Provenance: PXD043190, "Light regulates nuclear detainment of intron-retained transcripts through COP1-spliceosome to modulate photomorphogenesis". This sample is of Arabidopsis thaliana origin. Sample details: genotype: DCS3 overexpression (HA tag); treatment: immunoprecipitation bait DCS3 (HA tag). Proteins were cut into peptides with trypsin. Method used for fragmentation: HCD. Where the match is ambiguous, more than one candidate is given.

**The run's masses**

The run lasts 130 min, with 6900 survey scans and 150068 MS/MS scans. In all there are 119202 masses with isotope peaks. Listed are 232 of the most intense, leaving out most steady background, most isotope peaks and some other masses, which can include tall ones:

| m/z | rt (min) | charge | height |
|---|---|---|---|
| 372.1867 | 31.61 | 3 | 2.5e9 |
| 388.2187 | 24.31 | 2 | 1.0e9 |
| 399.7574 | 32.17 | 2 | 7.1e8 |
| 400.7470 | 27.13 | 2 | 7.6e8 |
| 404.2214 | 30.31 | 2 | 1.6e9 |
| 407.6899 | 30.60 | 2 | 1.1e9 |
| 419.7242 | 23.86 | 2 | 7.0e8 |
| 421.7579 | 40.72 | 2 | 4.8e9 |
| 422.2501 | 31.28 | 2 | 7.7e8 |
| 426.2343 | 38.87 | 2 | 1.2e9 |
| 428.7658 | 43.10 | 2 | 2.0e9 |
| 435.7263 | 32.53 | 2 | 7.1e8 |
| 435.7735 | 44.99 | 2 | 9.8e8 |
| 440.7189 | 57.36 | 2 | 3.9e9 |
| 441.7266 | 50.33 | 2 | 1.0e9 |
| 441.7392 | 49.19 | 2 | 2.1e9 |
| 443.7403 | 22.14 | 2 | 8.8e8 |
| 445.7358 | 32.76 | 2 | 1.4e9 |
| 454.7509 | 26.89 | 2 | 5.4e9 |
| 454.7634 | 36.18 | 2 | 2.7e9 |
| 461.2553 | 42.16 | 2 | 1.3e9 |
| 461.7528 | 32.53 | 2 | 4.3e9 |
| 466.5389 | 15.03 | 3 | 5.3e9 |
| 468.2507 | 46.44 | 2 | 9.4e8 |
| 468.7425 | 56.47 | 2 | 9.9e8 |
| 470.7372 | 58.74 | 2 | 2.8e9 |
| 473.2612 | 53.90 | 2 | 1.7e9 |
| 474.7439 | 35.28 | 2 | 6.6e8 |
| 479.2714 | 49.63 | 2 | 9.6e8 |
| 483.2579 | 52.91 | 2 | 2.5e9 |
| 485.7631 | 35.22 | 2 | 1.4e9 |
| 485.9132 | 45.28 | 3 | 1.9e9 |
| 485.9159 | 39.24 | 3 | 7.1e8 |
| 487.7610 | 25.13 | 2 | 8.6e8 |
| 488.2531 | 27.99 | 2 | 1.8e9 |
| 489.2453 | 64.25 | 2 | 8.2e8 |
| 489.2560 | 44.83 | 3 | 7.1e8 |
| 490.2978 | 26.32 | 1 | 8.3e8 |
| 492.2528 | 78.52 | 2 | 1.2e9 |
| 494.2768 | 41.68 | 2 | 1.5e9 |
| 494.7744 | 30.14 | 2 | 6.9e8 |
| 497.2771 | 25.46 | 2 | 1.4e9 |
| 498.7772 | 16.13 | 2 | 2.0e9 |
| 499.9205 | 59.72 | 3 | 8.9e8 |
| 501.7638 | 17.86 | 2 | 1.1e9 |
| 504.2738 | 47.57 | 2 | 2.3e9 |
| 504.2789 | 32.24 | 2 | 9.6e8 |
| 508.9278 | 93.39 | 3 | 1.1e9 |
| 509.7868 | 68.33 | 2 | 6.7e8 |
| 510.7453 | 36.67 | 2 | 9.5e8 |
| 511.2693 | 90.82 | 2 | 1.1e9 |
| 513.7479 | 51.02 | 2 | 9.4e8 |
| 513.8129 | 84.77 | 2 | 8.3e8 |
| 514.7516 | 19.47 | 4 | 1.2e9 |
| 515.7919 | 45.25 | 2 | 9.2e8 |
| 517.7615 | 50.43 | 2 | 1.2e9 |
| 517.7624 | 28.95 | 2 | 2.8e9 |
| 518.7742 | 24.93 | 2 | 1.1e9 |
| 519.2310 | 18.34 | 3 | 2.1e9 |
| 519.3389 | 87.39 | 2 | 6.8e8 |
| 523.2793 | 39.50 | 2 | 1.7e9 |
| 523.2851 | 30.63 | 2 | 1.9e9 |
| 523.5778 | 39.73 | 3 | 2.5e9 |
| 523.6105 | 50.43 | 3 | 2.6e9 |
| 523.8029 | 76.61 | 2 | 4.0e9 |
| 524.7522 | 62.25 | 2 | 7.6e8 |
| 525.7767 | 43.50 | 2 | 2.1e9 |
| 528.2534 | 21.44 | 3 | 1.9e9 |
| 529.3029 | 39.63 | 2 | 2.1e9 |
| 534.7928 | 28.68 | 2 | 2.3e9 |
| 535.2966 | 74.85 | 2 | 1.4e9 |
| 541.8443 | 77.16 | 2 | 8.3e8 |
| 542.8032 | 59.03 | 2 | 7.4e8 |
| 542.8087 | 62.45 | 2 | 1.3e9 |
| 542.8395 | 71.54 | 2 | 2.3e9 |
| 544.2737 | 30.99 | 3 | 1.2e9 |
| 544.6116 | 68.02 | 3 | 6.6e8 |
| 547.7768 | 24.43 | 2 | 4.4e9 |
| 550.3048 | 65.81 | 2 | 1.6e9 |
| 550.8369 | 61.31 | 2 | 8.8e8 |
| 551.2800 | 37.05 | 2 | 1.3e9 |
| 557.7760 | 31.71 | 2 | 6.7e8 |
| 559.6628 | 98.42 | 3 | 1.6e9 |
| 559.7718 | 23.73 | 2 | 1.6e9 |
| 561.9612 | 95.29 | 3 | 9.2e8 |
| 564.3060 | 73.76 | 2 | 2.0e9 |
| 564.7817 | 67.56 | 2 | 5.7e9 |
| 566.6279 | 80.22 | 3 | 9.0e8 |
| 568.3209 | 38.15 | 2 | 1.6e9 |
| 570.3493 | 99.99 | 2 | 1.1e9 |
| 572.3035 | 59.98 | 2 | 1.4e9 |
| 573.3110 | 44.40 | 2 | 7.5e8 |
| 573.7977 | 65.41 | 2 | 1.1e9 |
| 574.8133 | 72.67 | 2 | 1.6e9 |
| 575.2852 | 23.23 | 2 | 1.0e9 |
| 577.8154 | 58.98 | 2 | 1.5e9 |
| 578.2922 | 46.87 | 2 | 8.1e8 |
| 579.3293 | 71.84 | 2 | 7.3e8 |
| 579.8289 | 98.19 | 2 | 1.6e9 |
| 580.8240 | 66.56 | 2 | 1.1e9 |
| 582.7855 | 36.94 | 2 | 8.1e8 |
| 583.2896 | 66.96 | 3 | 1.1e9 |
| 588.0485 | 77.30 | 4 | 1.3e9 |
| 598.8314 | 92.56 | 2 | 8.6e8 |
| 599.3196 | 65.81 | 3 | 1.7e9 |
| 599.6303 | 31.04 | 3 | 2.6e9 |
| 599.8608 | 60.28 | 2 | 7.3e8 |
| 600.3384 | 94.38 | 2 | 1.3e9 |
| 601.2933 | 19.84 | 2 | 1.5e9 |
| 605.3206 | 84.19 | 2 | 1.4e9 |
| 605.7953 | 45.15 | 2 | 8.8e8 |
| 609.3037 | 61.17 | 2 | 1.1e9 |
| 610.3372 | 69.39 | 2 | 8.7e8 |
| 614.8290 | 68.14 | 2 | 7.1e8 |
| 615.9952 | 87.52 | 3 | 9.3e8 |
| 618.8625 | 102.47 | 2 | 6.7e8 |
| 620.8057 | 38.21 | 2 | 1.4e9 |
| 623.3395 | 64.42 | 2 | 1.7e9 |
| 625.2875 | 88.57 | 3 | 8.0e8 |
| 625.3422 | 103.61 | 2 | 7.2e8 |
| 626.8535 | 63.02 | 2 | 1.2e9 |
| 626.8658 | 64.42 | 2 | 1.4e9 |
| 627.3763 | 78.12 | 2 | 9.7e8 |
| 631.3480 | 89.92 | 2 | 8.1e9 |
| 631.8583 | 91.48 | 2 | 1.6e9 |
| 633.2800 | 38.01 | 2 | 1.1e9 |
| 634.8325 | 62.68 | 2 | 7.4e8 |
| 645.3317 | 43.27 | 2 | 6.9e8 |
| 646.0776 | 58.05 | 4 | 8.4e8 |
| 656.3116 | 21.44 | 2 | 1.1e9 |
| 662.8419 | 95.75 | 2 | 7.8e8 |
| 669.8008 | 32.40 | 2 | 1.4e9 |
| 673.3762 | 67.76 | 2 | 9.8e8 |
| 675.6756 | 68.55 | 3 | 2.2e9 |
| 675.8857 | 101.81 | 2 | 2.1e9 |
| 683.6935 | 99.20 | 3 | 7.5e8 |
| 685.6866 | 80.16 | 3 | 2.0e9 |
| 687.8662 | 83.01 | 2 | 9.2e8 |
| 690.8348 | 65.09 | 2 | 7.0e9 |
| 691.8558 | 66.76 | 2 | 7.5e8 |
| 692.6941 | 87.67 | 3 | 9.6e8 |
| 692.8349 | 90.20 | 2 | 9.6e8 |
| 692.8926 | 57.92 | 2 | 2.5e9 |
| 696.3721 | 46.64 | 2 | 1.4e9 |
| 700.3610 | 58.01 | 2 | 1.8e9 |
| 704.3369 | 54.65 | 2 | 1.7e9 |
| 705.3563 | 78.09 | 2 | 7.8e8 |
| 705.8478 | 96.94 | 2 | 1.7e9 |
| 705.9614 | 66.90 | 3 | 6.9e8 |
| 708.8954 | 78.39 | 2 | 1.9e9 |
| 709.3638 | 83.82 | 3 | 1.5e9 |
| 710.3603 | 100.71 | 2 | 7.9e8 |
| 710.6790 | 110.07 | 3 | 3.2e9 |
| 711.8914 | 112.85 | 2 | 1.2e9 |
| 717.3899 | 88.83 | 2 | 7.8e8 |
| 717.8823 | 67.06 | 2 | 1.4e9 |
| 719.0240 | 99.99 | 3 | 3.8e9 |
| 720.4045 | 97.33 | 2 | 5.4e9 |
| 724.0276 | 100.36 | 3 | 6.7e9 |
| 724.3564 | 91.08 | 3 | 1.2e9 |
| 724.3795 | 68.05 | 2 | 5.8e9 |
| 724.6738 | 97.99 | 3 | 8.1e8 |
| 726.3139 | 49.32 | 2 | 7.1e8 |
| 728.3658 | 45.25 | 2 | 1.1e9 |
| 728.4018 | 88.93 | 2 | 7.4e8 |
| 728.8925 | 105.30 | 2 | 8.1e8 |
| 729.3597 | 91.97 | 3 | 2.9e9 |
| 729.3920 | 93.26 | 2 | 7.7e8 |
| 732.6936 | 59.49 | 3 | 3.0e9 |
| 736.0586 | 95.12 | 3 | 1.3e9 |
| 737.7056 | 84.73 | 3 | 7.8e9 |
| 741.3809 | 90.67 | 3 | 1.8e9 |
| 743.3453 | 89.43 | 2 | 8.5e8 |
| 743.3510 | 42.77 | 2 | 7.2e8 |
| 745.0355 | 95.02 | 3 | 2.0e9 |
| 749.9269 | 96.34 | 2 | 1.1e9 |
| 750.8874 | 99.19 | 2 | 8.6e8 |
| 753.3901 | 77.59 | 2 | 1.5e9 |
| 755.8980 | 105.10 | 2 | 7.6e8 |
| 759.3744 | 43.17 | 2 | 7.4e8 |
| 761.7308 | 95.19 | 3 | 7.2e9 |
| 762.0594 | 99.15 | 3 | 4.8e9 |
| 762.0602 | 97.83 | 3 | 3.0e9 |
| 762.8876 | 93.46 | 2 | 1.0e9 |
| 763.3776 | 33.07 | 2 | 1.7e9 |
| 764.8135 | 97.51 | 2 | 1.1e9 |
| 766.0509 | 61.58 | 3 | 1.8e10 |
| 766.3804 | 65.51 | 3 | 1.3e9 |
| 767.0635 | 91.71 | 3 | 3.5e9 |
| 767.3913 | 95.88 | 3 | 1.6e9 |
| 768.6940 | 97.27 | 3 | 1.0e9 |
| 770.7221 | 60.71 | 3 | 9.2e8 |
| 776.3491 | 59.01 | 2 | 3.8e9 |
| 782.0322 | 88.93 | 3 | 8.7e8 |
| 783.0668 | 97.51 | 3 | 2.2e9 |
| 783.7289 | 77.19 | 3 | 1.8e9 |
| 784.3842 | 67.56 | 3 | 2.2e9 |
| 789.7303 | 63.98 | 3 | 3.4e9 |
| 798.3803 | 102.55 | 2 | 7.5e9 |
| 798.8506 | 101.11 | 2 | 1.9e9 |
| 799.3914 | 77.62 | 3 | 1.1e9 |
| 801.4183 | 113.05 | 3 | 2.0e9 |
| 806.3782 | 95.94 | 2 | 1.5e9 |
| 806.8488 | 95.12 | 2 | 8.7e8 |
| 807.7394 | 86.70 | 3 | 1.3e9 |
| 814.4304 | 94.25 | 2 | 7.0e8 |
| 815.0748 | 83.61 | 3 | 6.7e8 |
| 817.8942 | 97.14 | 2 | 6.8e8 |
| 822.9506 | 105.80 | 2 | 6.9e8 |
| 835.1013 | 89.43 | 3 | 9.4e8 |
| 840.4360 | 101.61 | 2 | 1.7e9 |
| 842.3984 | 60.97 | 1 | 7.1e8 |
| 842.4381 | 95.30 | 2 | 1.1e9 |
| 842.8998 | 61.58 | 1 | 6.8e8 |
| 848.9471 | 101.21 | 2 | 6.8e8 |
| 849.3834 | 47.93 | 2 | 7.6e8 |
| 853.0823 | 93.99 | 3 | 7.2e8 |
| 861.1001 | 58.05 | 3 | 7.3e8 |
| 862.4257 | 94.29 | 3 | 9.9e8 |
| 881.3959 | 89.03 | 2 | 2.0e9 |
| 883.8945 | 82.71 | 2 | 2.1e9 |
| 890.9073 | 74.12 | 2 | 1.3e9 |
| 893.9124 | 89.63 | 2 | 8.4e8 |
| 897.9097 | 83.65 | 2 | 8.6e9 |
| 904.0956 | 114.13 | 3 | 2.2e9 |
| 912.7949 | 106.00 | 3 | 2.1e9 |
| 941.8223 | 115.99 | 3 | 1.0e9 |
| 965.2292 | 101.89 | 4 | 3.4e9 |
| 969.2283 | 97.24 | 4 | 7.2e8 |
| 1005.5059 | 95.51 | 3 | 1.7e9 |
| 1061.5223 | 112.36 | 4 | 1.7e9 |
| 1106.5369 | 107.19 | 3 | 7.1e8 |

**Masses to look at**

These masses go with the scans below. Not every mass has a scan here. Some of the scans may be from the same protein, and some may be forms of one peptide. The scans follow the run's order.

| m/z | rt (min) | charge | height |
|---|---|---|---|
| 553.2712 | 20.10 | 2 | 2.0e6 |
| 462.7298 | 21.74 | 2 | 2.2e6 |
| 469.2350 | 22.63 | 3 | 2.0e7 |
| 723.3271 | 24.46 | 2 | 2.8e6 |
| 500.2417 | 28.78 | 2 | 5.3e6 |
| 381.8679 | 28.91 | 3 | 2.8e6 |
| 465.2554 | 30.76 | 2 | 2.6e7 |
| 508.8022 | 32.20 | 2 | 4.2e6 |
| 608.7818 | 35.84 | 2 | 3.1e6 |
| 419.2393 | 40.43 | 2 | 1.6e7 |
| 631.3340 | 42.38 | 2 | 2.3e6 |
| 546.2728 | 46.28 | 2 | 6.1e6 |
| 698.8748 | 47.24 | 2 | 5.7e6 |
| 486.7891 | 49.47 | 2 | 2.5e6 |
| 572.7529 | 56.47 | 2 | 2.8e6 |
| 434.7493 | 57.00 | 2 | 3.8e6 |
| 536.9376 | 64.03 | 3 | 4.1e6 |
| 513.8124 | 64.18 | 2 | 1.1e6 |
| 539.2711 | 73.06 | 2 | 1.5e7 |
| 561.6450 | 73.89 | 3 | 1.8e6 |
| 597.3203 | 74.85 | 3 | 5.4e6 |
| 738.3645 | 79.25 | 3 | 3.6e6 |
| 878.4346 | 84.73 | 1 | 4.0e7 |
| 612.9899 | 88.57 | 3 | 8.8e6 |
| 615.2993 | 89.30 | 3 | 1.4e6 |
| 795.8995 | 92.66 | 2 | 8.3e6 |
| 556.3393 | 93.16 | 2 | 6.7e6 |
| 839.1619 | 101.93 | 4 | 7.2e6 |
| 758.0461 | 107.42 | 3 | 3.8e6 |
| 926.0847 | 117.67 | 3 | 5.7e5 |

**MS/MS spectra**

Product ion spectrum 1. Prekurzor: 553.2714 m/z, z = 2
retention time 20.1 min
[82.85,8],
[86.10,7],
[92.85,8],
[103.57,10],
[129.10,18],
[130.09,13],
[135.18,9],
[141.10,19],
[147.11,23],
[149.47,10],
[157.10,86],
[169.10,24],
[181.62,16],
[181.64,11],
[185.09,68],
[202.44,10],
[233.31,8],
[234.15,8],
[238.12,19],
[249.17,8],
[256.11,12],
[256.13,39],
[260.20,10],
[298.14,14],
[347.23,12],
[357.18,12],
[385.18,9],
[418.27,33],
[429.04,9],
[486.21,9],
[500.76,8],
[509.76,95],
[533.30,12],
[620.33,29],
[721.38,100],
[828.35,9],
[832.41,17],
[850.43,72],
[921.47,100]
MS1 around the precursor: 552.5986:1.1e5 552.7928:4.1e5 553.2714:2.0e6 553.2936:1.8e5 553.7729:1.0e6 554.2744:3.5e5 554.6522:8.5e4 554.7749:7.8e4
ID: SPAETSDASLK
ID confidence: confident, 99%
Source protein: GLABRA2 expression modulator (GEM, Q8S8F8)
Interpreted peaks: 86.10 L/I immonium, 129.10 y(1)-H2O, 130.09 y(1)-NH3, 141.10 internal PA-CO, 147.11 y(1), 157.10 a(2), 169.10 internal PA, 185.09 b(2), 238.12 b(3)-H2O, 256.13 b(3), 260.20 y(2), 298.14 internal PAE, 347.23 y(3), 357.18 a(4), 385.18 b(4), 418.27 y(4), 500.76 y(10)-H2O++, 509.76 y(10)++, 533.30 y(5), 620.33 y(6), 721.38 y(7), 828.35 b(9)-H2O, 832.41 y(8)-H2O, 850.43 y(8), 921.47 y(9)

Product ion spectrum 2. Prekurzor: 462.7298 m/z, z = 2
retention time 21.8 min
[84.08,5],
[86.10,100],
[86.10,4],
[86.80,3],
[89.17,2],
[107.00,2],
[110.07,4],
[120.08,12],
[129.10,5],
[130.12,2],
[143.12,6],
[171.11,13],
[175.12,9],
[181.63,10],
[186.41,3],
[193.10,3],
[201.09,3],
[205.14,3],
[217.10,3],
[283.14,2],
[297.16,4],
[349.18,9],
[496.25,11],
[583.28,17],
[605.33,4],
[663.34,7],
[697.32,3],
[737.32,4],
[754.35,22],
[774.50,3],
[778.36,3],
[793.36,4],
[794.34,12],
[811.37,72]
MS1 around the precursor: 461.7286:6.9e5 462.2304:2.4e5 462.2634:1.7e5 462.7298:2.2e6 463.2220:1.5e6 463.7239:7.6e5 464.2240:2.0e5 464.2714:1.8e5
ID: IGGNSFSSR
ID confidence: confident, 99%
Source protein: FLUCTUATING-LIGHT-ACCLIMATION protein 1, chloroplastic (FLAP1, Q8RWI0)
Interpreted peaks: 86.10 L/I immonium, 120.08 F immonium, 143.12 a(2), 171.11 b(2), 175.12 y(1), 283.14 y(5)-H2O++, 349.18 y(3), 496.25 y(4), 583.28 y(5), 697.32 y(6), 737.32 y(7)-NH3, 754.35 y(7), 793.36 y(8)-H2O, 794.34 y(8)-NH3, 811.37 y(8)

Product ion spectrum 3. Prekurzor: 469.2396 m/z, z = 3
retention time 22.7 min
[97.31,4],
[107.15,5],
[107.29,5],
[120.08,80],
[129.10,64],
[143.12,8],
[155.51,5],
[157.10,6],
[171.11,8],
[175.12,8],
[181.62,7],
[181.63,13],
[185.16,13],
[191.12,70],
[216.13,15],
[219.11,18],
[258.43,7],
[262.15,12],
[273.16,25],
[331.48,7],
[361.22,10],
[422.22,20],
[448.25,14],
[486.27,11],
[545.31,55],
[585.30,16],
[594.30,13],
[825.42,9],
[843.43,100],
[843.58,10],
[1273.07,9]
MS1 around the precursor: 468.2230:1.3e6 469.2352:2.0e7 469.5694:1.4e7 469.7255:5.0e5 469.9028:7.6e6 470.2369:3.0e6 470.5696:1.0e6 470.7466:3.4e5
ID: AFESKPSNPSVSR
ID confidence: confident, 99%
Source protein: Uncharacterized protein T5M16.14 (T5M16.14, Q9CAQ1)
Interpreted peaks: 120.08 F immonium, 175.12 y(1), 191.12 a(2), 216.13 internal SK, 219.11 b(2), 262.15 y(2), 273.16 y(5)++, 361.22 y(3), 422.22 y(8)++, 448.25 y(4), 486.27 y(9)++, 545.31 y(5), 585.30 y(11)-H2O++, 594.30 y(11)++, 825.42 y(8)-H2O, 843.43 y(8)

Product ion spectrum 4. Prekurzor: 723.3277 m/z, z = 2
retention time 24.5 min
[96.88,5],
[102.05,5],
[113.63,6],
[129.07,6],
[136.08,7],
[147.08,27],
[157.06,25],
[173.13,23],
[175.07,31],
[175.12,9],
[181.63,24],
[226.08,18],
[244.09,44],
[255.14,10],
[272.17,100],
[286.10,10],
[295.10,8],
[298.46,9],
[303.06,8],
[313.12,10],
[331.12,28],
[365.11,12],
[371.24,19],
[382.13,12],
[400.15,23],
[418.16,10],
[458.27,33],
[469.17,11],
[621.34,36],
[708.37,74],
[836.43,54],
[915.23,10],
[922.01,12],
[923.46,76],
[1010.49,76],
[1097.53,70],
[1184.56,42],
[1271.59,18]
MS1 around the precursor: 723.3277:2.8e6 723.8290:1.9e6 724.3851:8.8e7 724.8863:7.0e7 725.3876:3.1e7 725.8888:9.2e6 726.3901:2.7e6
ID: SSSSSSSQSYSVPR
ID confidence: confident, 99%
Source protein: FLUCTUATING-LIGHT-ACCLIMATION protein 1, chloroplastic (FLAP1, Q8RWI0)
Interpreted peaks: 136.08 Y immonium, 147.08 a(2), 157.06 b(2)-H2O, 175.07 b(2), 175.12 y(1), 244.09 b(3)-H2O, 255.14 y(2)-NH3, 272.17 y(2), 331.12 b(4)-H2O, 371.24 y(3), 418.16 b(5)-H2O, 458.27 y(4), 621.34 y(5), 708.37 y(6), 836.43 y(7), 923.46 y(8), 1010.49 y(9), 1097.53 y(10), 1184.56 y(11), 1271.59 y(12)

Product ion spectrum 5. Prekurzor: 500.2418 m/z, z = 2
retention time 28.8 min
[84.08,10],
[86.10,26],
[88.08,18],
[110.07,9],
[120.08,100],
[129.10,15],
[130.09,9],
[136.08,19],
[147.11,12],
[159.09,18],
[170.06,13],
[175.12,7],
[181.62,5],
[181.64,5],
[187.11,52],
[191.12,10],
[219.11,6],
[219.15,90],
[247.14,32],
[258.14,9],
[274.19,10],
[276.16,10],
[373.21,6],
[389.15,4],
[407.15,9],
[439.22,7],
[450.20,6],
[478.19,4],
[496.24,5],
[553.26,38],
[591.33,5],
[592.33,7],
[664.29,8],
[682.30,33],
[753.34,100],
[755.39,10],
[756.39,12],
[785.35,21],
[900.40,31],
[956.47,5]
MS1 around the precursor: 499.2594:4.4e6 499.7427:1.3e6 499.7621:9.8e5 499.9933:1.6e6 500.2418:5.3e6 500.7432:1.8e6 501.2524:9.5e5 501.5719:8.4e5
ID: VFAEGGYEK
ID confidence: confident, 99%
Source protein: GLABRA2 expression modulator (GEM, Q8S8F8)
Interpreted peaks: 84.08 K-NH3 immonium, 120.08 F immonium, 129.10 y(1)-H2O, 130.09 y(1)-NH3, 136.08 Y immonium, 147.11 y(1), 191.12 internal FA-CO, 219.11 internal FA, 219.15 a(2), 247.14 b(2), 258.14 y(2)-H2O, 276.16 y(2), 407.15 internal EGGY, 439.22 y(3), 496.24 y(4), 553.26 y(5), 664.29 y(6)-H2O, 682.30 y(6), 753.34 y(7), 900.40 y(8)

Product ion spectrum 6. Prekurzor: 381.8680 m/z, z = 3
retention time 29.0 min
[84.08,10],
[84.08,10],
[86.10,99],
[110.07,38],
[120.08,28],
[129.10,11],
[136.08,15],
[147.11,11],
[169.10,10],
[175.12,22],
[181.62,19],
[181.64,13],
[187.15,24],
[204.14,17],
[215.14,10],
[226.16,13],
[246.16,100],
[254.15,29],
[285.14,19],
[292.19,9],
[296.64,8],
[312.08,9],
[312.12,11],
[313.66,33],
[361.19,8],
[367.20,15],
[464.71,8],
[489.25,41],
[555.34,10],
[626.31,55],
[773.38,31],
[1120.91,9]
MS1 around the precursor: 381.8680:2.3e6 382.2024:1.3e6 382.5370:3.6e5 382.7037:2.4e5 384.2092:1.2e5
ID: no reliable match

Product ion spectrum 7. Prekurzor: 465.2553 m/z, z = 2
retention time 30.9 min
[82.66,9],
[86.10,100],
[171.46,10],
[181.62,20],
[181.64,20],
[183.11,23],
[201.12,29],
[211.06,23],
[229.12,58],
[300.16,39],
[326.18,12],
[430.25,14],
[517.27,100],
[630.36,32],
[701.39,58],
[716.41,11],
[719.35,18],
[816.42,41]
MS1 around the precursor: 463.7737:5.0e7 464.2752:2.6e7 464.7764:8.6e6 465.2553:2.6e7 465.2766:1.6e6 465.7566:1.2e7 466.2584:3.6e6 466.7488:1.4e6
ID: IDALSSPAR
ID confidence: confident, 99%
Source protein: Retinoblastoma-related protein 1 (RBR1, Q9LKZ3)
Interpreted peaks: 86.10 L/I immonium, 201.12 a(2), 229.12 b(2), 300.16 b(3), 326.18 y(3)-NH3, 430.25 y(4), 517.27 y(5), 630.36 y(6), 701.39 y(7), 816.42 y(8)

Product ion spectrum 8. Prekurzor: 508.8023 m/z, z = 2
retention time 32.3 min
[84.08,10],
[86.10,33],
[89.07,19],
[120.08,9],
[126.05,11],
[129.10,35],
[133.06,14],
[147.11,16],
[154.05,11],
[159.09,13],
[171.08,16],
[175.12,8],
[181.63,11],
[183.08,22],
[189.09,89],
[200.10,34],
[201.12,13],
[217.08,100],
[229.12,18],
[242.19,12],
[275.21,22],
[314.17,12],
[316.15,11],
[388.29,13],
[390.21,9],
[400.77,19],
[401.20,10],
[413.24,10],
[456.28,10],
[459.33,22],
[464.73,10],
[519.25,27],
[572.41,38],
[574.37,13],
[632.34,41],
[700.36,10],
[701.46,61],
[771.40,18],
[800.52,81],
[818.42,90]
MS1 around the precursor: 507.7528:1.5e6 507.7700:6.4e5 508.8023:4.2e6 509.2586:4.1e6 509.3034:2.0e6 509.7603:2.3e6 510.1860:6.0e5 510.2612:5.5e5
ID: SEVELALKK
ID confidence: confident, 99%
Source protein: DExH-box ATP-dependent RNA helicase DExH15 chloroplastic (ISE2, B9DFG3)
Interpreted peaks: 84.08 K-NH3 immonium, 86.10 L/I immonium, 129.10 y(1)-H2O, 147.11 y(1), 189.09 a(2), 201.12 internal EV-CO, 217.08 b(2), 229.12 internal EV, 242.19 internal LK, 275.21 y(2), 314.17 internal ELA, 316.15 b(3), 388.29 y(3), 400.77 y(7)++, 413.24 internal VELA, 456.28 y(8)-H2O++, 459.33 y(4), 572.41 y(5), 701.46 y(6), 800.52 y(7)

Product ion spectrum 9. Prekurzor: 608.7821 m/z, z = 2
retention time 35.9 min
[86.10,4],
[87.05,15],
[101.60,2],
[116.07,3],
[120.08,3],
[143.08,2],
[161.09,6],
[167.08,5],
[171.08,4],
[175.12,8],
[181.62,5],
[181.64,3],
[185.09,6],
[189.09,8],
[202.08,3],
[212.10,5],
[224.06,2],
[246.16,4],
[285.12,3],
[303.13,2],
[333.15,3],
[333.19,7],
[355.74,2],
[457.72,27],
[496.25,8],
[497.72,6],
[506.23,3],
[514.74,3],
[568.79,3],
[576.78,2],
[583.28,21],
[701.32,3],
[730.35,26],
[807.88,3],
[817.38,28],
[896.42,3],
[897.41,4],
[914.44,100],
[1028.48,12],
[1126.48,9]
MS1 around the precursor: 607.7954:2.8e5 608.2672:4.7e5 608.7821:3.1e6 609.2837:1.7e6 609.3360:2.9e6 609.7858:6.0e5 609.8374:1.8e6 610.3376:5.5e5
ID: TSNPSFSYSAR
ID confidence: confident, 99%
Source protein: FLUCTUATING-LIGHT-ACCLIMATION protein 1, chloroplastic (FLAP1, Q8RWI0)
Interpreted peaks: 87.05 N immonium, 120.08 F immonium, 161.09 a(2), 167.08 internal PS-H2O, 171.08 b(2)-H2O, 175.12 y(1), 185.09 internal PS, 189.09 b(2), 202.08 internal SN, 212.10 internal NP, 246.16 y(2), 285.12 b(3)-H2O, 303.13 b(3), 333.19 y(3), 457.72 y(8)++, 496.25 y(4), 506.23 y(9)-NH3++, 514.74 y(9)++, 583.28 y(5), 730.35 y(6), 817.38 y(7), 896.42 y(8)-H2O, 897.41 y(8)-NH3, 914.44 y(8), 1028.48 y(9)

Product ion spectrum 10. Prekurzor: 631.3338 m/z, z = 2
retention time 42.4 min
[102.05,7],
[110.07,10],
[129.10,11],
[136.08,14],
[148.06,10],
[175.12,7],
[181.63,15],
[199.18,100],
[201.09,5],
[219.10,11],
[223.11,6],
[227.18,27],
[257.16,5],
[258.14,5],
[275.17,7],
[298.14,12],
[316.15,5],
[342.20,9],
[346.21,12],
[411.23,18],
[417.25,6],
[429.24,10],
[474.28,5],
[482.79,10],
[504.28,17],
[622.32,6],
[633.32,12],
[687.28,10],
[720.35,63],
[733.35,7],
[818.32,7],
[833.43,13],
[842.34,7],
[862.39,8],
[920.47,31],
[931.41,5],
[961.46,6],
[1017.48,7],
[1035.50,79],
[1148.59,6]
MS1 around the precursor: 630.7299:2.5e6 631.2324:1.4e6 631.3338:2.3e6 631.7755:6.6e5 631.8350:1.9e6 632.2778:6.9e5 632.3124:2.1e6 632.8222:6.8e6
ID: LIDSISESAAQK
ID confidence: confident, 99%
Source protein: Cytochrome P450 71B34 (CYP71B34, Q9LIP6)
Interpreted peaks: 102.05 E immonium, 129.10 y(1)-H2O, 199.18 a(2), 227.18 b(2), 257.16 y(2)-H2O, 258.14 y(2)-NH3, 275.17 y(2), 298.14 internal IDS-H2O, 316.15 internal IDS, 342.20 b(3), 346.21 y(3), 411.23 b(4)-H2O, 417.25 y(4), 429.24 b(4), 504.28 y(5), 633.32 y(6), 720.35 y(7), 833.43 y(8), 920.47 y(9), 1017.48 y(10)-H2O, 1035.50 y(10), 1148.59 y(11)

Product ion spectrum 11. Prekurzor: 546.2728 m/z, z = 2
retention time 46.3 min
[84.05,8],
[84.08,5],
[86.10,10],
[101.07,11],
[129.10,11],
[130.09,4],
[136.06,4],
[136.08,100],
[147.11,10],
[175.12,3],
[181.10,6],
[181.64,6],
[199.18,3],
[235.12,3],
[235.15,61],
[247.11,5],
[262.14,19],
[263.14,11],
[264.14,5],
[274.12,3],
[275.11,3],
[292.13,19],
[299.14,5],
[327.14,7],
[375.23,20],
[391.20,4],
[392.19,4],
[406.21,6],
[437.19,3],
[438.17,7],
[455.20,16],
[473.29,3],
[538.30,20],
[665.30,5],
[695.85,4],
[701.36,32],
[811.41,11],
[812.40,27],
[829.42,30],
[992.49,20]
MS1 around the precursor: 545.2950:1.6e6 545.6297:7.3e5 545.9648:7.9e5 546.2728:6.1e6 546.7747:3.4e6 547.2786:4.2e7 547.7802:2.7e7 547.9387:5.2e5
ID: VYQYYLDK
ID confidence: confident, 99%
Source protein: Protein RER1B (RER1B, O48671)
Interpreted peaks: 84.05 Q-NH3 immonium, 84.08 K-NH3 immonium, 86.10 L/I immonium, 101.07 Q immonium, 129.10 y(1)-H2O, 130.09 y(1)-NH3, 136.08 Y immonium, 147.11 y(1), 235.15 a(2), 262.14 y(2), 263.14 b(2), 264.14 internal YQ-CO, 292.13 internal YQ, 299.14 internal YY-CO, 327.14 internal YY, 375.23 y(3), 391.20 b(3), 392.19 internal YLD, 406.21 y(6)-H2O++, 455.20 internal YQY, 538.30 y(4), 701.36 y(5), 811.41 y(6)-H2O, 829.42 y(6), 992.49 y(7)

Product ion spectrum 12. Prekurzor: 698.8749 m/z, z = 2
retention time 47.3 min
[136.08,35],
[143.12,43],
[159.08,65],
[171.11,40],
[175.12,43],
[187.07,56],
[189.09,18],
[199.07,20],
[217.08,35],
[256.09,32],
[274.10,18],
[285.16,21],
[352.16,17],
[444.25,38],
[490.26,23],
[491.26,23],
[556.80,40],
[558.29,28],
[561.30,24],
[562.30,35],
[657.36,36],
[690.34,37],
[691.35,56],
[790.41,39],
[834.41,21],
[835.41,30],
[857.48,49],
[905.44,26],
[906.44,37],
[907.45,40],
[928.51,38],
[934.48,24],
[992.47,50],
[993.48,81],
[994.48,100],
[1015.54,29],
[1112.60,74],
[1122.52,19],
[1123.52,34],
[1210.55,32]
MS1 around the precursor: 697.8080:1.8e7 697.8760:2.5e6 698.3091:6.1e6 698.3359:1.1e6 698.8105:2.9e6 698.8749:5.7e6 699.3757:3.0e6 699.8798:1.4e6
ID: AVNPSASIVNPAEK
ID confidence: confident, 99%
Source protein: GLABRA2 expression modulator (GEM, Q8S8F8)
Interpreted peaks: 143.12 a(2), 171.11 b(2), 285.16 b(3), 444.25 y(4), 556.80 y(11)++, 558.29 y(5), 657.36 y(6), 857.48 y(8), 928.51 y(9), 1015.54 y(10), 1112.60 y(11)

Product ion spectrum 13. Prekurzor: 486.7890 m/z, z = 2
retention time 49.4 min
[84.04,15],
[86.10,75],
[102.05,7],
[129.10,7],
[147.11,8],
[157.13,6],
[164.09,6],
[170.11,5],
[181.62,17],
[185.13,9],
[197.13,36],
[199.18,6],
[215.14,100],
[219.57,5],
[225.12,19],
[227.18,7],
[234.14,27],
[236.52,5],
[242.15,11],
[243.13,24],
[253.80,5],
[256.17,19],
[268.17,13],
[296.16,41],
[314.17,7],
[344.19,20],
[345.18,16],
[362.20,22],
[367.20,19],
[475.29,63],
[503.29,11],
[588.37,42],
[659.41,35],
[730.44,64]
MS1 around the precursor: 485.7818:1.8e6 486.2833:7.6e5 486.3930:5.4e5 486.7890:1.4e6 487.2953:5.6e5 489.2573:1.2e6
ID: ELAAIIQSK
ID confidence: confident, 99%
Source protein: Mevalonate kinase (At5g27450, P46086)
Interpreted peaks: 84.04 E-H2O immonium, 86.10 L/I immonium, 102.05 a(1), 129.10 y(1)-H2O, 147.11 y(1), 157.13 internal LA-CO, 185.13 internal LA, 199.18 internal II-CO, 215.14 a(2), 225.12 b(2)-H2O, 227.18 internal II, 234.14 y(2), 242.15 internal IQ, 243.13 b(2), 256.17 internal LAA, 296.16 b(3)-H2O, 314.17 b(3), 344.19 y(3)-H2O, 345.18 y(3)-NH3, 362.20 y(3), 367.20 b(4)-H2O, 475.29 y(4), 588.37 y(5), 659.41 y(6), 730.44 y(7)

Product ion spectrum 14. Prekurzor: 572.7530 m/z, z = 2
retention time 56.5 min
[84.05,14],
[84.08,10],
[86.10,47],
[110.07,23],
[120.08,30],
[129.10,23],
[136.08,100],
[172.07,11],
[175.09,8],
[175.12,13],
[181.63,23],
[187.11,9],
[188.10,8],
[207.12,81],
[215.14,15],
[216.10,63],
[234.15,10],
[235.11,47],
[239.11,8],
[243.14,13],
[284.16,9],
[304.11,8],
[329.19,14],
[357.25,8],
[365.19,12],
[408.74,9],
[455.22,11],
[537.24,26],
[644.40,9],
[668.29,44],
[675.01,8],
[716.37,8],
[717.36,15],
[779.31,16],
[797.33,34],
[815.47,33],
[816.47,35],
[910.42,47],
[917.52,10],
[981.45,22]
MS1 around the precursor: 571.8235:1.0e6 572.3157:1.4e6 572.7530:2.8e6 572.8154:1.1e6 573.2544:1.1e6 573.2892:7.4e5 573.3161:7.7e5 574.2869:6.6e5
ID: YALEMGDMSK
ID confidence: confident, 99%
Source protein: Oxysterol-binding protein-related protein 3B (ORP3B, Q9SR33) (or a close relative)
Interpreted peaks: 84.05 E-H2O immonium, 84.08 K-NH3 immonium, 86.10 L/I immonium, 129.10 y(1)-H2O, 136.08 Y immonium, 207.12 a(2), 215.14 internal LE-CO, 234.15 y(2), 235.11 b(2), 243.14 internal LE, 365.19 y(3), 537.24 y(5), 668.29 y(6), 779.31 y(7)-H2O, 797.33 y(7), 910.42 y(8), 981.45 y(9)

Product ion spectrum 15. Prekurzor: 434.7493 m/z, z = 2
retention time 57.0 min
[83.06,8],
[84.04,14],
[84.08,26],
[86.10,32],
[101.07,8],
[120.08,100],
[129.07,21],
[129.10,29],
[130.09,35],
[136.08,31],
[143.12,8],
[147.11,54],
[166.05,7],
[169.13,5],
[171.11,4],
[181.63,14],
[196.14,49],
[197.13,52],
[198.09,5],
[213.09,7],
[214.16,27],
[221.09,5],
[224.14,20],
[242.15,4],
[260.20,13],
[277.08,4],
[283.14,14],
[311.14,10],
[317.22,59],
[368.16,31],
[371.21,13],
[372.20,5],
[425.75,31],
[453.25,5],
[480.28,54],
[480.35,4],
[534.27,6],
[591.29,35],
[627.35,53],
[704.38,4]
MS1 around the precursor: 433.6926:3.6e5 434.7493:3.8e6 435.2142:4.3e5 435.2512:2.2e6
ID: QIFYGLK
ID confidence: confident, 99%
Source protein: Pentatricopeptide repeat-containing protein At4g31850, chloroplastic (PGR3, Q9SZ52)
Interpreted peaks: 84.04 Q-NH3 immonium, 84.08 K-NH3 immonium, 86.10 L/I immonium, 101.07 a(1), 120.08 F immonium, 129.10 y(1)-H2O, 130.09 y(1)-NH3, 136.08 Y immonium, 143.12 internal GL-CO, 147.11 y(1), 171.11 internal GL, 214.16 a(2), 221.09 internal YG, 224.14 b(2)-H2O, 242.15 b(2), 260.20 y(2), 283.14 internal FY-CO, 311.14 internal FY, 317.22 y(3), 368.16 internal FYG, 371.21 b(3)-H2O, 372.20 b(3)-NH3, 425.75 prec-H2O++, 480.28 y(4), 534.27 b(4)-H2O, 591.29 b(5)-H2O, 627.35 y(5), 704.38 b(6)-H2O

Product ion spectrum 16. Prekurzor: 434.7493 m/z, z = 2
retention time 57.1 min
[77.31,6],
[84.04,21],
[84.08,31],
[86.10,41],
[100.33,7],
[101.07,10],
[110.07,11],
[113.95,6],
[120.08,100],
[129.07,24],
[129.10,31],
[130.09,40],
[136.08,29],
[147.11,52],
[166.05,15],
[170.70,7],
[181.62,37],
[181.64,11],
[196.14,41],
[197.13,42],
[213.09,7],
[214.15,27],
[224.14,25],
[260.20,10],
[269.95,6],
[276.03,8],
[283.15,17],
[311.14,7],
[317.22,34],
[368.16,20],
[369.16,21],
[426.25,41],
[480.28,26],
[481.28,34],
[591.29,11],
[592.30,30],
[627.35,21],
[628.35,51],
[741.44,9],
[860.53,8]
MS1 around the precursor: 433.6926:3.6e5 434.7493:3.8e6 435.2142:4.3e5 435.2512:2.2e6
Same precursor as scan 15 and at about the same time. The peaks in common include scan 15's y(1), y(2), y(3), y(4) and y(5).
ID: QIFYGLK
ID confidence: confident, 98%
Source protein: Pentatricopeptide repeat-containing protein At4g31850, chloroplastic (PGR3, Q9SZ52)
Interpreted peaks: 84.04 Q-NH3 immonium, 84.08 K-NH3 immonium, 86.10 L/I immonium, 101.07 a(1), 120.08 F immonium, 129.10 y(1)-H2O, 130.09 y(1)-NH3, 136.08 Y immonium, 147.11 y(1), 214.15 a(2), 224.14 b(2)-H2O, 260.20 y(2), 283.15 internal FY-CO, 311.14 internal FY, 317.22 y(3), 368.16 internal FYG, 480.28 y(4), 591.29 b(5)-H2O, 627.35 y(5)

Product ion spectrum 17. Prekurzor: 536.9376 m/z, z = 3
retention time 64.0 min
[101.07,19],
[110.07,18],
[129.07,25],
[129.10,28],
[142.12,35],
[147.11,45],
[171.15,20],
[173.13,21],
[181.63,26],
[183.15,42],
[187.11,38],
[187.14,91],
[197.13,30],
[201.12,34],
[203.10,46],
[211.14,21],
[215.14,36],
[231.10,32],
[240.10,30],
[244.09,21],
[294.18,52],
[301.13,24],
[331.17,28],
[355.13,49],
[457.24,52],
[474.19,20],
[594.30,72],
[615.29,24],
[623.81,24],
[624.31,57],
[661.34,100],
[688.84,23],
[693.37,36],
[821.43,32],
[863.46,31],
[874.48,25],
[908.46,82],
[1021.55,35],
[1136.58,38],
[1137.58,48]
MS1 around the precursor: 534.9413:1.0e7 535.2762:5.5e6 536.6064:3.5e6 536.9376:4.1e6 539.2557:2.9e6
ID: no confident match
Seems to contain ions of: ITEQDLSQVHYFK (3+), giving 147.11 y(1), 215.14 b(2), 294.18 y(2), 457.24 y(3), 594.30 y(4), 693.37 y(5), 821.43 y(6), 908.46 y(7), 1021.55 y(8), 1136.58 y(9)

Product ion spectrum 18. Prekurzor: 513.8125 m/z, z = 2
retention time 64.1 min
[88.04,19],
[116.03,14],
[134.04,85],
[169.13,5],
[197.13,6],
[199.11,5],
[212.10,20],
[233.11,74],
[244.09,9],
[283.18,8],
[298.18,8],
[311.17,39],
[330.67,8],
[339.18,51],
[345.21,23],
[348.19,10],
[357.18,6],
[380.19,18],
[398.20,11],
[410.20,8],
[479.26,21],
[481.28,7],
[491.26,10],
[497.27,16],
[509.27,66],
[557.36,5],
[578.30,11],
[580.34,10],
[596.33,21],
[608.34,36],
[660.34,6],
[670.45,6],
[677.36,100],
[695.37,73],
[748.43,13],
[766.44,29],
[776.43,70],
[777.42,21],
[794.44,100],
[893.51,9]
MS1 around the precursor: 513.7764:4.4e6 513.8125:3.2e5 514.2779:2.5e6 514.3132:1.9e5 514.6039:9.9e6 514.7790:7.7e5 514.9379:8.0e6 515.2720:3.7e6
ID: NELILVPTK
ID confidence: probable, 90%
Source protein: Cytochrome P450 71B34 (CYP71B34, Q9LIP6)
Interpreted peaks: 244.09 b(2), 345.21 y(3), 357.18 b(3), 557.36 y(5), 670.45 y(6)

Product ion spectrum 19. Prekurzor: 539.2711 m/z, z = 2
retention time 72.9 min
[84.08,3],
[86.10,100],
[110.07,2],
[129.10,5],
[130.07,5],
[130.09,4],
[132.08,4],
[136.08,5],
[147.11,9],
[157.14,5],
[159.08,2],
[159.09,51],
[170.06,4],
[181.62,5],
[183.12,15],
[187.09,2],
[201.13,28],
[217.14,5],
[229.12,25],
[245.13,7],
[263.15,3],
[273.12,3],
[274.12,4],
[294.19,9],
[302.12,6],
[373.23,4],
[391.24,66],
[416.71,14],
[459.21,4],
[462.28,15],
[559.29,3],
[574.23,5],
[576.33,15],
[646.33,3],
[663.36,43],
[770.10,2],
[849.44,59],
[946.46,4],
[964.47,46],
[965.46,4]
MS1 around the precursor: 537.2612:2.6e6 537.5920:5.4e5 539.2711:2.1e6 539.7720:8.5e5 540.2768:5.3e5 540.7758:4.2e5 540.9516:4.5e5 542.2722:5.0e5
ID: IDWSNAPFK
ID confidence: confident, 99%
Source protein: Xyloglucan endotransglucosylase/hydrolase protein 14 (XTH14, Q9ZSU4)
Interpreted peaks: 84.08 K-NH3 immonium, 86.10 L/I immonium, 129.10 y(1)-H2O, 130.09 y(1)-NH3, 147.11 y(1), 159.09 W immonium, 201.13 a(2), 217.14 internal PF-CO, 229.12 b(2), 245.13 internal PF, 273.12 internal SNA, 274.12 internal WS, 294.19 y(2), 302.12 internal DW, 373.23 y(3)-H2O, 391.24 y(3), 416.71 y(7)-NH3++, 459.21 internal WSNA, 462.28 y(4), 559.29 y(5)-NH3, 576.33 y(5), 646.33 y(6)-NH3, 663.36 y(6), 849.44 y(7), 946.46 y(8)-H2O, 964.47 y(8)

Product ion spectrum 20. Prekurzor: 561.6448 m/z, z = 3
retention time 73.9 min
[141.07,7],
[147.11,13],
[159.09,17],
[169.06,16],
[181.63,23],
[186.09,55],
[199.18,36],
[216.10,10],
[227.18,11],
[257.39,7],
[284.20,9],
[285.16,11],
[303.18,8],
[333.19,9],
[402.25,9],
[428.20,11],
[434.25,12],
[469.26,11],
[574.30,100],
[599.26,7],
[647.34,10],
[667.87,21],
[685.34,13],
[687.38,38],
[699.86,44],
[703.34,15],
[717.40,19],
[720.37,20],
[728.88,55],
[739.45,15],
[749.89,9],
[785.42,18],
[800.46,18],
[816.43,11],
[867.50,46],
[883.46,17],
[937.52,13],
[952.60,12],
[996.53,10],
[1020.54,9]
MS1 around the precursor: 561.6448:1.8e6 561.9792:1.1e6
ID: LINRLEQIEPSGWK
ID confidence: confident, 99%
Source protein: DExH-box ATP-dependent RNA helicase DExH15 chloroplastic (ISE2, B9DFG3)
Interpreted peaks: 147.11 y(1), 159.09 W immonium, 199.18 a(2), 227.18 b(2), 333.19 y(2), 434.25 b(7)++, 574.30 y(5), 685.34 y(6)-H2O, 703.34 y(6), 720.37 y(12)-NH3++, 728.88 y(12)++, 739.45 b(6), 785.42 y(13)++, 816.43 y(7), 867.50 b(7)

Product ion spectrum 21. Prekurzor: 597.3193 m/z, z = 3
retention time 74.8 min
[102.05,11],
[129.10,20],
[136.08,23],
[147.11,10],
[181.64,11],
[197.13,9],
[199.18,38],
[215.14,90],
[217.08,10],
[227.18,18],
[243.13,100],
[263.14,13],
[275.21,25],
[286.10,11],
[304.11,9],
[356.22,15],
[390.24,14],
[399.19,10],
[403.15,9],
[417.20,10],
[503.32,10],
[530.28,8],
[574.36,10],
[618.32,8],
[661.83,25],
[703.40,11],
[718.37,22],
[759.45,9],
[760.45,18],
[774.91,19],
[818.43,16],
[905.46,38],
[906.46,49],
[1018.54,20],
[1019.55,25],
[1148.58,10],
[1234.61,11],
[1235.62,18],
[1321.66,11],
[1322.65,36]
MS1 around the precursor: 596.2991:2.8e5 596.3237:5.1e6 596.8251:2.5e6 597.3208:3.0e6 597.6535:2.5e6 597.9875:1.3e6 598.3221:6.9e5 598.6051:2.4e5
ID: IEILSSEISDEAIDKK
ID confidence: confident, 99%
Source protein: DExH-box ATP-dependent RNA helicase DExH15 chloroplastic (ISE2, B9DFG3)
Interpreted peaks: 102.05 E immonium, 129.10 y(1)-H2O, 147.11 y(1), 199.18 internal IL-CO, 215.14 a(2), 217.08 internal SE, 227.18 internal IL, 243.13 b(2), 275.21 y(2), 286.10 internal SSE-H2O, 304.11 internal SSE, 356.22 b(3), 390.24 y(3), 403.15 internal SDEA, 417.20 internal LSSE, 503.32 y(4), 574.36 y(5), 703.40 y(6), 818.43 y(7), 905.46 y(8), 1018.54 y(9), 1019.55 y(9) 13C, 1234.61 y(11), 1321.66 y(12)

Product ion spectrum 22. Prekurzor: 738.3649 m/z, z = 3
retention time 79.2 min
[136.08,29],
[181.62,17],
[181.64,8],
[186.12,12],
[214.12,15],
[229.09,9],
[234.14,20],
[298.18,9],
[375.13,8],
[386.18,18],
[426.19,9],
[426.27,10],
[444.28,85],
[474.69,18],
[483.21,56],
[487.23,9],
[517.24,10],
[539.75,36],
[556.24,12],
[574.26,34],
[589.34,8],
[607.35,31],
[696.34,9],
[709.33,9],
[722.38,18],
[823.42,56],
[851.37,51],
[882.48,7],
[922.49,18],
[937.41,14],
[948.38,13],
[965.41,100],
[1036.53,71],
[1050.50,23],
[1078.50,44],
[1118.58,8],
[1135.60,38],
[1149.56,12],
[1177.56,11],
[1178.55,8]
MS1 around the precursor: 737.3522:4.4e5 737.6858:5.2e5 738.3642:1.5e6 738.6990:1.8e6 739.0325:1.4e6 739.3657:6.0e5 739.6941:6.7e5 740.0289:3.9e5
ID: RGGDTSYNNLVNVTDYPLSK
ID confidence: confident, 99%
Source protein: DExH-box ATP-dependent RNA helicase DExH15 chloroplastic (ISE2, B9DFG3)
Interpreted peaks: 136.08 Y immonium, 186.12 internal VN-CO, 214.12 internal VN, 229.09 internal NN, 234.14 y(2), 298.18 internal PLS, 386.18 b(4), 426.27 y(4)-H2O, 444.28 y(4), 474.69 b(9)-NH3++, 483.21 b(9)++, 487.23 b(5), 539.75 b(10)++, 574.26 b(6), 589.34 y(5)-H2O, 607.35 y(5), 722.38 y(6), 823.42 y(7), 851.37 b(8), 922.49 y(8), 937.41 a(9), 948.38 b(9)-NH3, 965.41 b(9), 1036.53 y(9), 1050.50 a(10), 1078.50 b(10), 1118.58 y(10)-NH3, 1135.60 y(10), 1149.56 a(11), 1177.56 b(11)

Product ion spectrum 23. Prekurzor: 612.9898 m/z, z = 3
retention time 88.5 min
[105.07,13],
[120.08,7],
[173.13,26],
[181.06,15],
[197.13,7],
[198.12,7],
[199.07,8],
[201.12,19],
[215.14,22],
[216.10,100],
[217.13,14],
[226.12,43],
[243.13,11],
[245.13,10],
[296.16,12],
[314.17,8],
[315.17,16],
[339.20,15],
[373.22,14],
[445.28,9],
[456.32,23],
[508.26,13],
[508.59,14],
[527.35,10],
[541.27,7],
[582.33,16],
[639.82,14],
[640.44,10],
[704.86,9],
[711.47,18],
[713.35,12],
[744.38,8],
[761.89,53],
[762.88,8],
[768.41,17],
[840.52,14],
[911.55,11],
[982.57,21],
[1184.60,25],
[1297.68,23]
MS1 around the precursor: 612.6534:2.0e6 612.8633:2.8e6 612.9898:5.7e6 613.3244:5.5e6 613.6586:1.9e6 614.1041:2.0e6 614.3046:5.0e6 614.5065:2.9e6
ID: SQVPQISDTLWHLQGK
ID confidence: probable, 90%
Source protein: DExH-box ATP-dependent RNA helicase DExH15 chloroplastic (ISE2, B9DFG3)
Interpreted peaks: 173.13 internal IS-CO, 197.13 internal VP, 198.12 internal PQ-CO, 199.07 b(2)-NH3, 201.12 internal IS, 215.14 internal TL, 216.10 b(2), 226.12 internal PQ, 315.17 b(3), 339.20 internal PQI, 445.28 y(4), 582.33 y(5), 704.86 y(12)-NH3++, 744.38 b(13)-H2O++, 761.89 y(13)++, 768.41 y(6), 1184.60 y(10), 1297.68 y(11)

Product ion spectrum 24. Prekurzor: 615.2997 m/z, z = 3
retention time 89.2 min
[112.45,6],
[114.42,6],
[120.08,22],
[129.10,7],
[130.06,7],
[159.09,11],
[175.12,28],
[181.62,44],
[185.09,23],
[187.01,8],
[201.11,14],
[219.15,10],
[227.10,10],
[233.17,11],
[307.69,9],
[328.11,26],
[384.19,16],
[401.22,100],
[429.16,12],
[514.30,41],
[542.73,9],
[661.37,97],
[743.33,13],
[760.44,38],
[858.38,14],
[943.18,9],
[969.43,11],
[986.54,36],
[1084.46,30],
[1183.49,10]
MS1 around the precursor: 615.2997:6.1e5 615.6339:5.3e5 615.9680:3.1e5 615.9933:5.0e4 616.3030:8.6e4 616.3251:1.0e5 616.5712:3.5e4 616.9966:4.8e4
ID: DPDTWKDPEVFLPER
ID confidence: confident, 99%
Source protein: Cytochrome P450 71B34 (CYP71B34, Q9LIP6) (or a close relative)
Interpreted peaks: 120.08 F immonium, 159.09 W immonium, 175.12 y(1), 185.09 a(2), 201.11 y(3)++, 227.10 internal PE, 328.11 b(3), 384.19 y(3)-NH3, 401.22 y(3), 429.16 b(4), 514.30 y(4), 542.73 b(9)++, 661.37 y(5), 743.33 b(6), 760.44 y(6), 986.54 y(8), 1084.46 b(9)

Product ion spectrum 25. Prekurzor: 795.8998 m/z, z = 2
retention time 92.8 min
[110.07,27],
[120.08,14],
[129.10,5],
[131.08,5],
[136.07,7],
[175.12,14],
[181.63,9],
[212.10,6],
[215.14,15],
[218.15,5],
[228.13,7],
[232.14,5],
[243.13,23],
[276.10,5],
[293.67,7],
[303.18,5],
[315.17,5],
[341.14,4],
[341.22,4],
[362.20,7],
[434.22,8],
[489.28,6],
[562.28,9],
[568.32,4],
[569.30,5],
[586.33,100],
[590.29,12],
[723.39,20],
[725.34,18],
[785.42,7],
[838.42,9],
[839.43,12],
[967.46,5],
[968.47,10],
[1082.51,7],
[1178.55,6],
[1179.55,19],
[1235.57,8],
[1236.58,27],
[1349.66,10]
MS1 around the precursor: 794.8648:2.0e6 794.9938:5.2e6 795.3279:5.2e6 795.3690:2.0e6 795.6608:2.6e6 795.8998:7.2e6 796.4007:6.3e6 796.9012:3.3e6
ID: IELGPNELYQMAGR
ID confidence: confident, 99%
Source protein: DExH-box ATP-dependent RNA helicase DExH15 chloroplastic (ISE2, B9DFG3)
Interpreted peaks: 136.07 Y immonium, 175.12 y(1), 215.14 a(2), 232.14 y(2), 243.13 b(2), 303.18 y(3), 341.14 internal PNE, 434.22 y(4), 562.28 y(5), 725.34 y(6), 838.42 y(7), 967.46 y(8), 1178.55 y(10), 1235.57 y(11)

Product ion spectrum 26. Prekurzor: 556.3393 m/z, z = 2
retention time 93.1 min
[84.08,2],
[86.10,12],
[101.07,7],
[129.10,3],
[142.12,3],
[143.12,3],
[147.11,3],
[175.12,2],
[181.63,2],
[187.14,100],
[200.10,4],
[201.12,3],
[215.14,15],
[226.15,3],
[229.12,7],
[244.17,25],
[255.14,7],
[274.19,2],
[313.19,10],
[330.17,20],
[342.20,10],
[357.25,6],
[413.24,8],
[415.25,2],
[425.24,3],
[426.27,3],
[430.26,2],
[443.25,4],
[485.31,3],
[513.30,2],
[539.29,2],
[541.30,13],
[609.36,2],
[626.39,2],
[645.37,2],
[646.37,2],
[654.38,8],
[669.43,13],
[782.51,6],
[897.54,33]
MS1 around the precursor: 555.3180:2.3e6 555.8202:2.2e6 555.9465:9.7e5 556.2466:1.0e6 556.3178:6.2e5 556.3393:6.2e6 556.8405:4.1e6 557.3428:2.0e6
ID: TIDLLAQIPK
ID confidence: confident, 99%
Source protein: DExH-box ATP-dependent RNA helicase DExH15 chloroplastic (ISE2, B9DFG3)
Interpreted peaks: 84.08 K-NH3 immonium, 86.10 L/I immonium, 101.07 Q immonium, 129.10 y(1)-H2O, 147.11 y(1), 187.14 a(2), 200.10 internal AQ, 201.12 internal ID-CO, 215.14 b(2), 226.15 y(2)-H2O, 229.12 internal ID, 244.17 y(2), 313.19 internal LAQ, 330.17 b(3), 342.20 internal IDL, 357.25 y(3), 413.24 internal DLLA, 415.25 a(4), 425.24 b(4)-H2O, 426.27 internal LLAQ, 443.25 b(4), 485.31 y(4), 609.36 b(6)-H2O, 669.43 y(6), 782.51 y(7), 897.54 y(8)

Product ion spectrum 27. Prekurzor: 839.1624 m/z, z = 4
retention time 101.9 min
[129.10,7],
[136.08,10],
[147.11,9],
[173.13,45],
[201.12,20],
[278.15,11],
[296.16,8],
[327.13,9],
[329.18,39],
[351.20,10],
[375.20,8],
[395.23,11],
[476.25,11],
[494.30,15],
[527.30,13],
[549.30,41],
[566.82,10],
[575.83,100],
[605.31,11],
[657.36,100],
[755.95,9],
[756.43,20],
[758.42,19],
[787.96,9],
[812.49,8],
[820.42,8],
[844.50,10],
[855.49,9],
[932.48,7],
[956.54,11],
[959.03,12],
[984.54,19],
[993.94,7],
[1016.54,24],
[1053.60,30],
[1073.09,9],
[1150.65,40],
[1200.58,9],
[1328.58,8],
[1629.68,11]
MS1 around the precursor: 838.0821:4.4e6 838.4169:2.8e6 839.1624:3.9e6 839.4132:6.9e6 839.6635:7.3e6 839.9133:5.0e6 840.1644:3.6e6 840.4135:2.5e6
ID: no reliable match

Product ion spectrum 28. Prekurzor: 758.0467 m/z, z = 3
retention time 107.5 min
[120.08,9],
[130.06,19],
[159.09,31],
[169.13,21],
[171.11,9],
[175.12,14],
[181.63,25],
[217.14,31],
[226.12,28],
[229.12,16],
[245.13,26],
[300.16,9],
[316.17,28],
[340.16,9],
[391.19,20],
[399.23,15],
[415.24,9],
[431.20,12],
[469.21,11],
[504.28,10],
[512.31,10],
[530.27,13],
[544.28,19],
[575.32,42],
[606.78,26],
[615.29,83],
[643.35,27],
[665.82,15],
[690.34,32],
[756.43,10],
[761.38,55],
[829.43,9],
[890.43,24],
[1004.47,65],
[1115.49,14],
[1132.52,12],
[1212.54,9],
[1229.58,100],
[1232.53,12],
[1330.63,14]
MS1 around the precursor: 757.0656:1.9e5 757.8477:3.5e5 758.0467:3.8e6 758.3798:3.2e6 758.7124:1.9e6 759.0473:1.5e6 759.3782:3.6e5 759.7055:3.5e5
ID: IMAVEVLWTPQNEADALSER
ID confidence: confident, 99%
Source protein: FLUCTUATING-LIGHT-ACCLIMATION protein 1, chloroplastic (FLAP1, Q8RWI0)
Interpreted peaks: 159.09 W immonium, 171.11 internal AV, 175.12 y(1), 217.14 a(2), 226.12 internal PQ, 229.12 internal VE, 245.13 b(2), 316.17 b(3), 391.19 y(3), 399.23 internal AVEV, 415.24 b(4), 431.20 internal MAVE, 469.21 internal PQNE, 504.28 y(4), 544.28 b(5), 575.32 y(5), 606.78 y(11)-NH3++, 615.29 y(11)++, 643.35 b(6), 665.82 y(12)++, 690.34 y(6), 756.43 b(7), 761.38 y(7), 890.43 y(8), 1004.47 y(9), 1115.49 y(10)-NH3, 1132.52 y(10), 1212.54 y(11)-NH3, 1229.58 y(11), 1330.63 y(12)

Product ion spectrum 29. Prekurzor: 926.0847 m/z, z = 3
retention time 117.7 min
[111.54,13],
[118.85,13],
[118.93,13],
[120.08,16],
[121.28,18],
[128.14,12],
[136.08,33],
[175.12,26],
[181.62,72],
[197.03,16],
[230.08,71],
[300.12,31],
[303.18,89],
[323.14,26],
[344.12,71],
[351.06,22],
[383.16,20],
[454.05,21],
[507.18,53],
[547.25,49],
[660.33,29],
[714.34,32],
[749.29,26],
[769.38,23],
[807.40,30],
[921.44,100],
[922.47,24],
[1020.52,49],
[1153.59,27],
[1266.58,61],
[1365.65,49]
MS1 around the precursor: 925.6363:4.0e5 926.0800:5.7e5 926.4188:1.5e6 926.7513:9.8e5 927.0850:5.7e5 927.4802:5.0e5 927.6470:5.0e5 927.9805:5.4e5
ID: DNNYIYEPSDTVVDMVNFLEDQR
ID confidence: confident, 99%
Source protein: DExH-box ATP-dependent RNA helicase DExH15 chloroplastic (ISE2, B9DFG3)
Interpreted peaks: 120.08 F immonium, 136.08 Y immonium, 175.12 y(1), 230.08 b(2), 300.12 internal PSD, 303.18 y(2), 344.12 b(3), 507.18 b(4), 547.25 y(4), 660.33 y(5), 807.40 y(6), 921.44 y(7), 1266.58 y(10), 1365.65 y(11)

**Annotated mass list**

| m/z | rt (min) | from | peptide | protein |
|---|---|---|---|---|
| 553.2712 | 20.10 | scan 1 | SPAETSDASLK | GEM |
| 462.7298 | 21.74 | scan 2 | IGGNSFSSR | FLAP1 |
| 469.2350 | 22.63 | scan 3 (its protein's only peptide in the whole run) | AFESKPSNPSVSR | T5M16.14 (rests on one peptide) |
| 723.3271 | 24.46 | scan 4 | SSSSSSSQSYSVPR | FLAP1 |
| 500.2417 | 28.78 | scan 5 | VFAEGGYEK | GEM |
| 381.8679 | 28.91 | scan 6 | unlabelled | - |
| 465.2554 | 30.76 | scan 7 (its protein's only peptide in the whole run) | IDALSSPAR | RBR1 (rests on one peptide) |
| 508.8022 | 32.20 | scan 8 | SEVELALKK | ISE2 |
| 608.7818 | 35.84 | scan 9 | TSNPSFSYSAR | FLAP1 |
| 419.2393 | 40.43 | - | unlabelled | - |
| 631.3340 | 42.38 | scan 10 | LIDSISESAAQK | CYP71B34 |
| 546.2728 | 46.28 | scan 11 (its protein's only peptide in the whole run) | VYQYYLDK | RER1B (rests on one peptide) |
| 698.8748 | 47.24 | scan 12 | AVNPSASIVNPAEK | GEM |
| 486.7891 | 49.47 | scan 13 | ELAAIIQSK | At5g27450 |
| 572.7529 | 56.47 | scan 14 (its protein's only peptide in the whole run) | YALEMGDMSK | ORP3B (or a close relative) (rests on one peptide) |
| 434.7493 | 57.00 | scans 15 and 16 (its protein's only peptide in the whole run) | QIFYGLK | PGR3 (rests on one peptide) |
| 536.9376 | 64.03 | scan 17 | unlabelled | - |
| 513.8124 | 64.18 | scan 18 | NELILVPTK | CYP71B34 |
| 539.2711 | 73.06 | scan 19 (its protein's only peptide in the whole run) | IDWSNAPFK | XTH14 (rests on one peptide) |
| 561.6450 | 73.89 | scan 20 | LINRLEQIEPSGWK | ISE2 |
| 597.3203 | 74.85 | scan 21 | IEILSSEISDEAIDKK | ISE2 |
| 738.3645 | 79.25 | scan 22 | RGGDTSYNNLVNVTDYPLSK | ISE2 |
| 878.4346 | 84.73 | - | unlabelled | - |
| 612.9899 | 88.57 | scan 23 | SQVPQISDTLWHLQGK | ISE2 |
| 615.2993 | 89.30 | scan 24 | DPDTWKDPEVFLPER | CYP71B34 (or a close relative) |
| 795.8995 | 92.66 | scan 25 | IELGPNELYQMAGR | ISE2 |
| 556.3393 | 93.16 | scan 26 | TIDLLAQIPK | ISE2 |
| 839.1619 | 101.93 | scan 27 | unlabelled | - |
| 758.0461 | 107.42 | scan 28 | IMAVEVLWTPQNEADALSER | FLAP1 |
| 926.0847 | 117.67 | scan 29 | DNNYIYEPSDTVVDMVNFLEDQR | ISE2 |

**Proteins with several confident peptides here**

- Scans 1, 5 and 12: 3 peptides of GLABRA2 expression modulator (GEM, Q8S8F8). These scans cover residues 102-112, 167-175 and 247-260 of its 299 residues.
- Scans 2, 4, 9 and 28: 4 peptides of FLUCTUATING-LIGHT-ACCLIMATION protein 1, chloroplastic (FLAP1, Q8RWI0). These scans cover residues 112-120, 123-147 and 360-379 of its 391 residues.
- Scans 8, 20, 21, 22, 23, 25, 26 and 29: 8 peptides of DExH-box ATP-dependent RNA helicase DExH15 chloroplastic (ISE2, B9DFG3). These scans cover residues 392-411, 420-435, 469-477, 556-569, 678-693, 966-979, 1055-1077 and 1133-1142 of its 1171 residues.
- Scans 10, 18 and 24: 3 peptides of Cytochrome P450 71B34 (CYP71B34, Q9LIP6). These scans cover residues 154-165, 401-415 and 488-496 of its 500 residues. 1 of the peptides could also come from a close relative.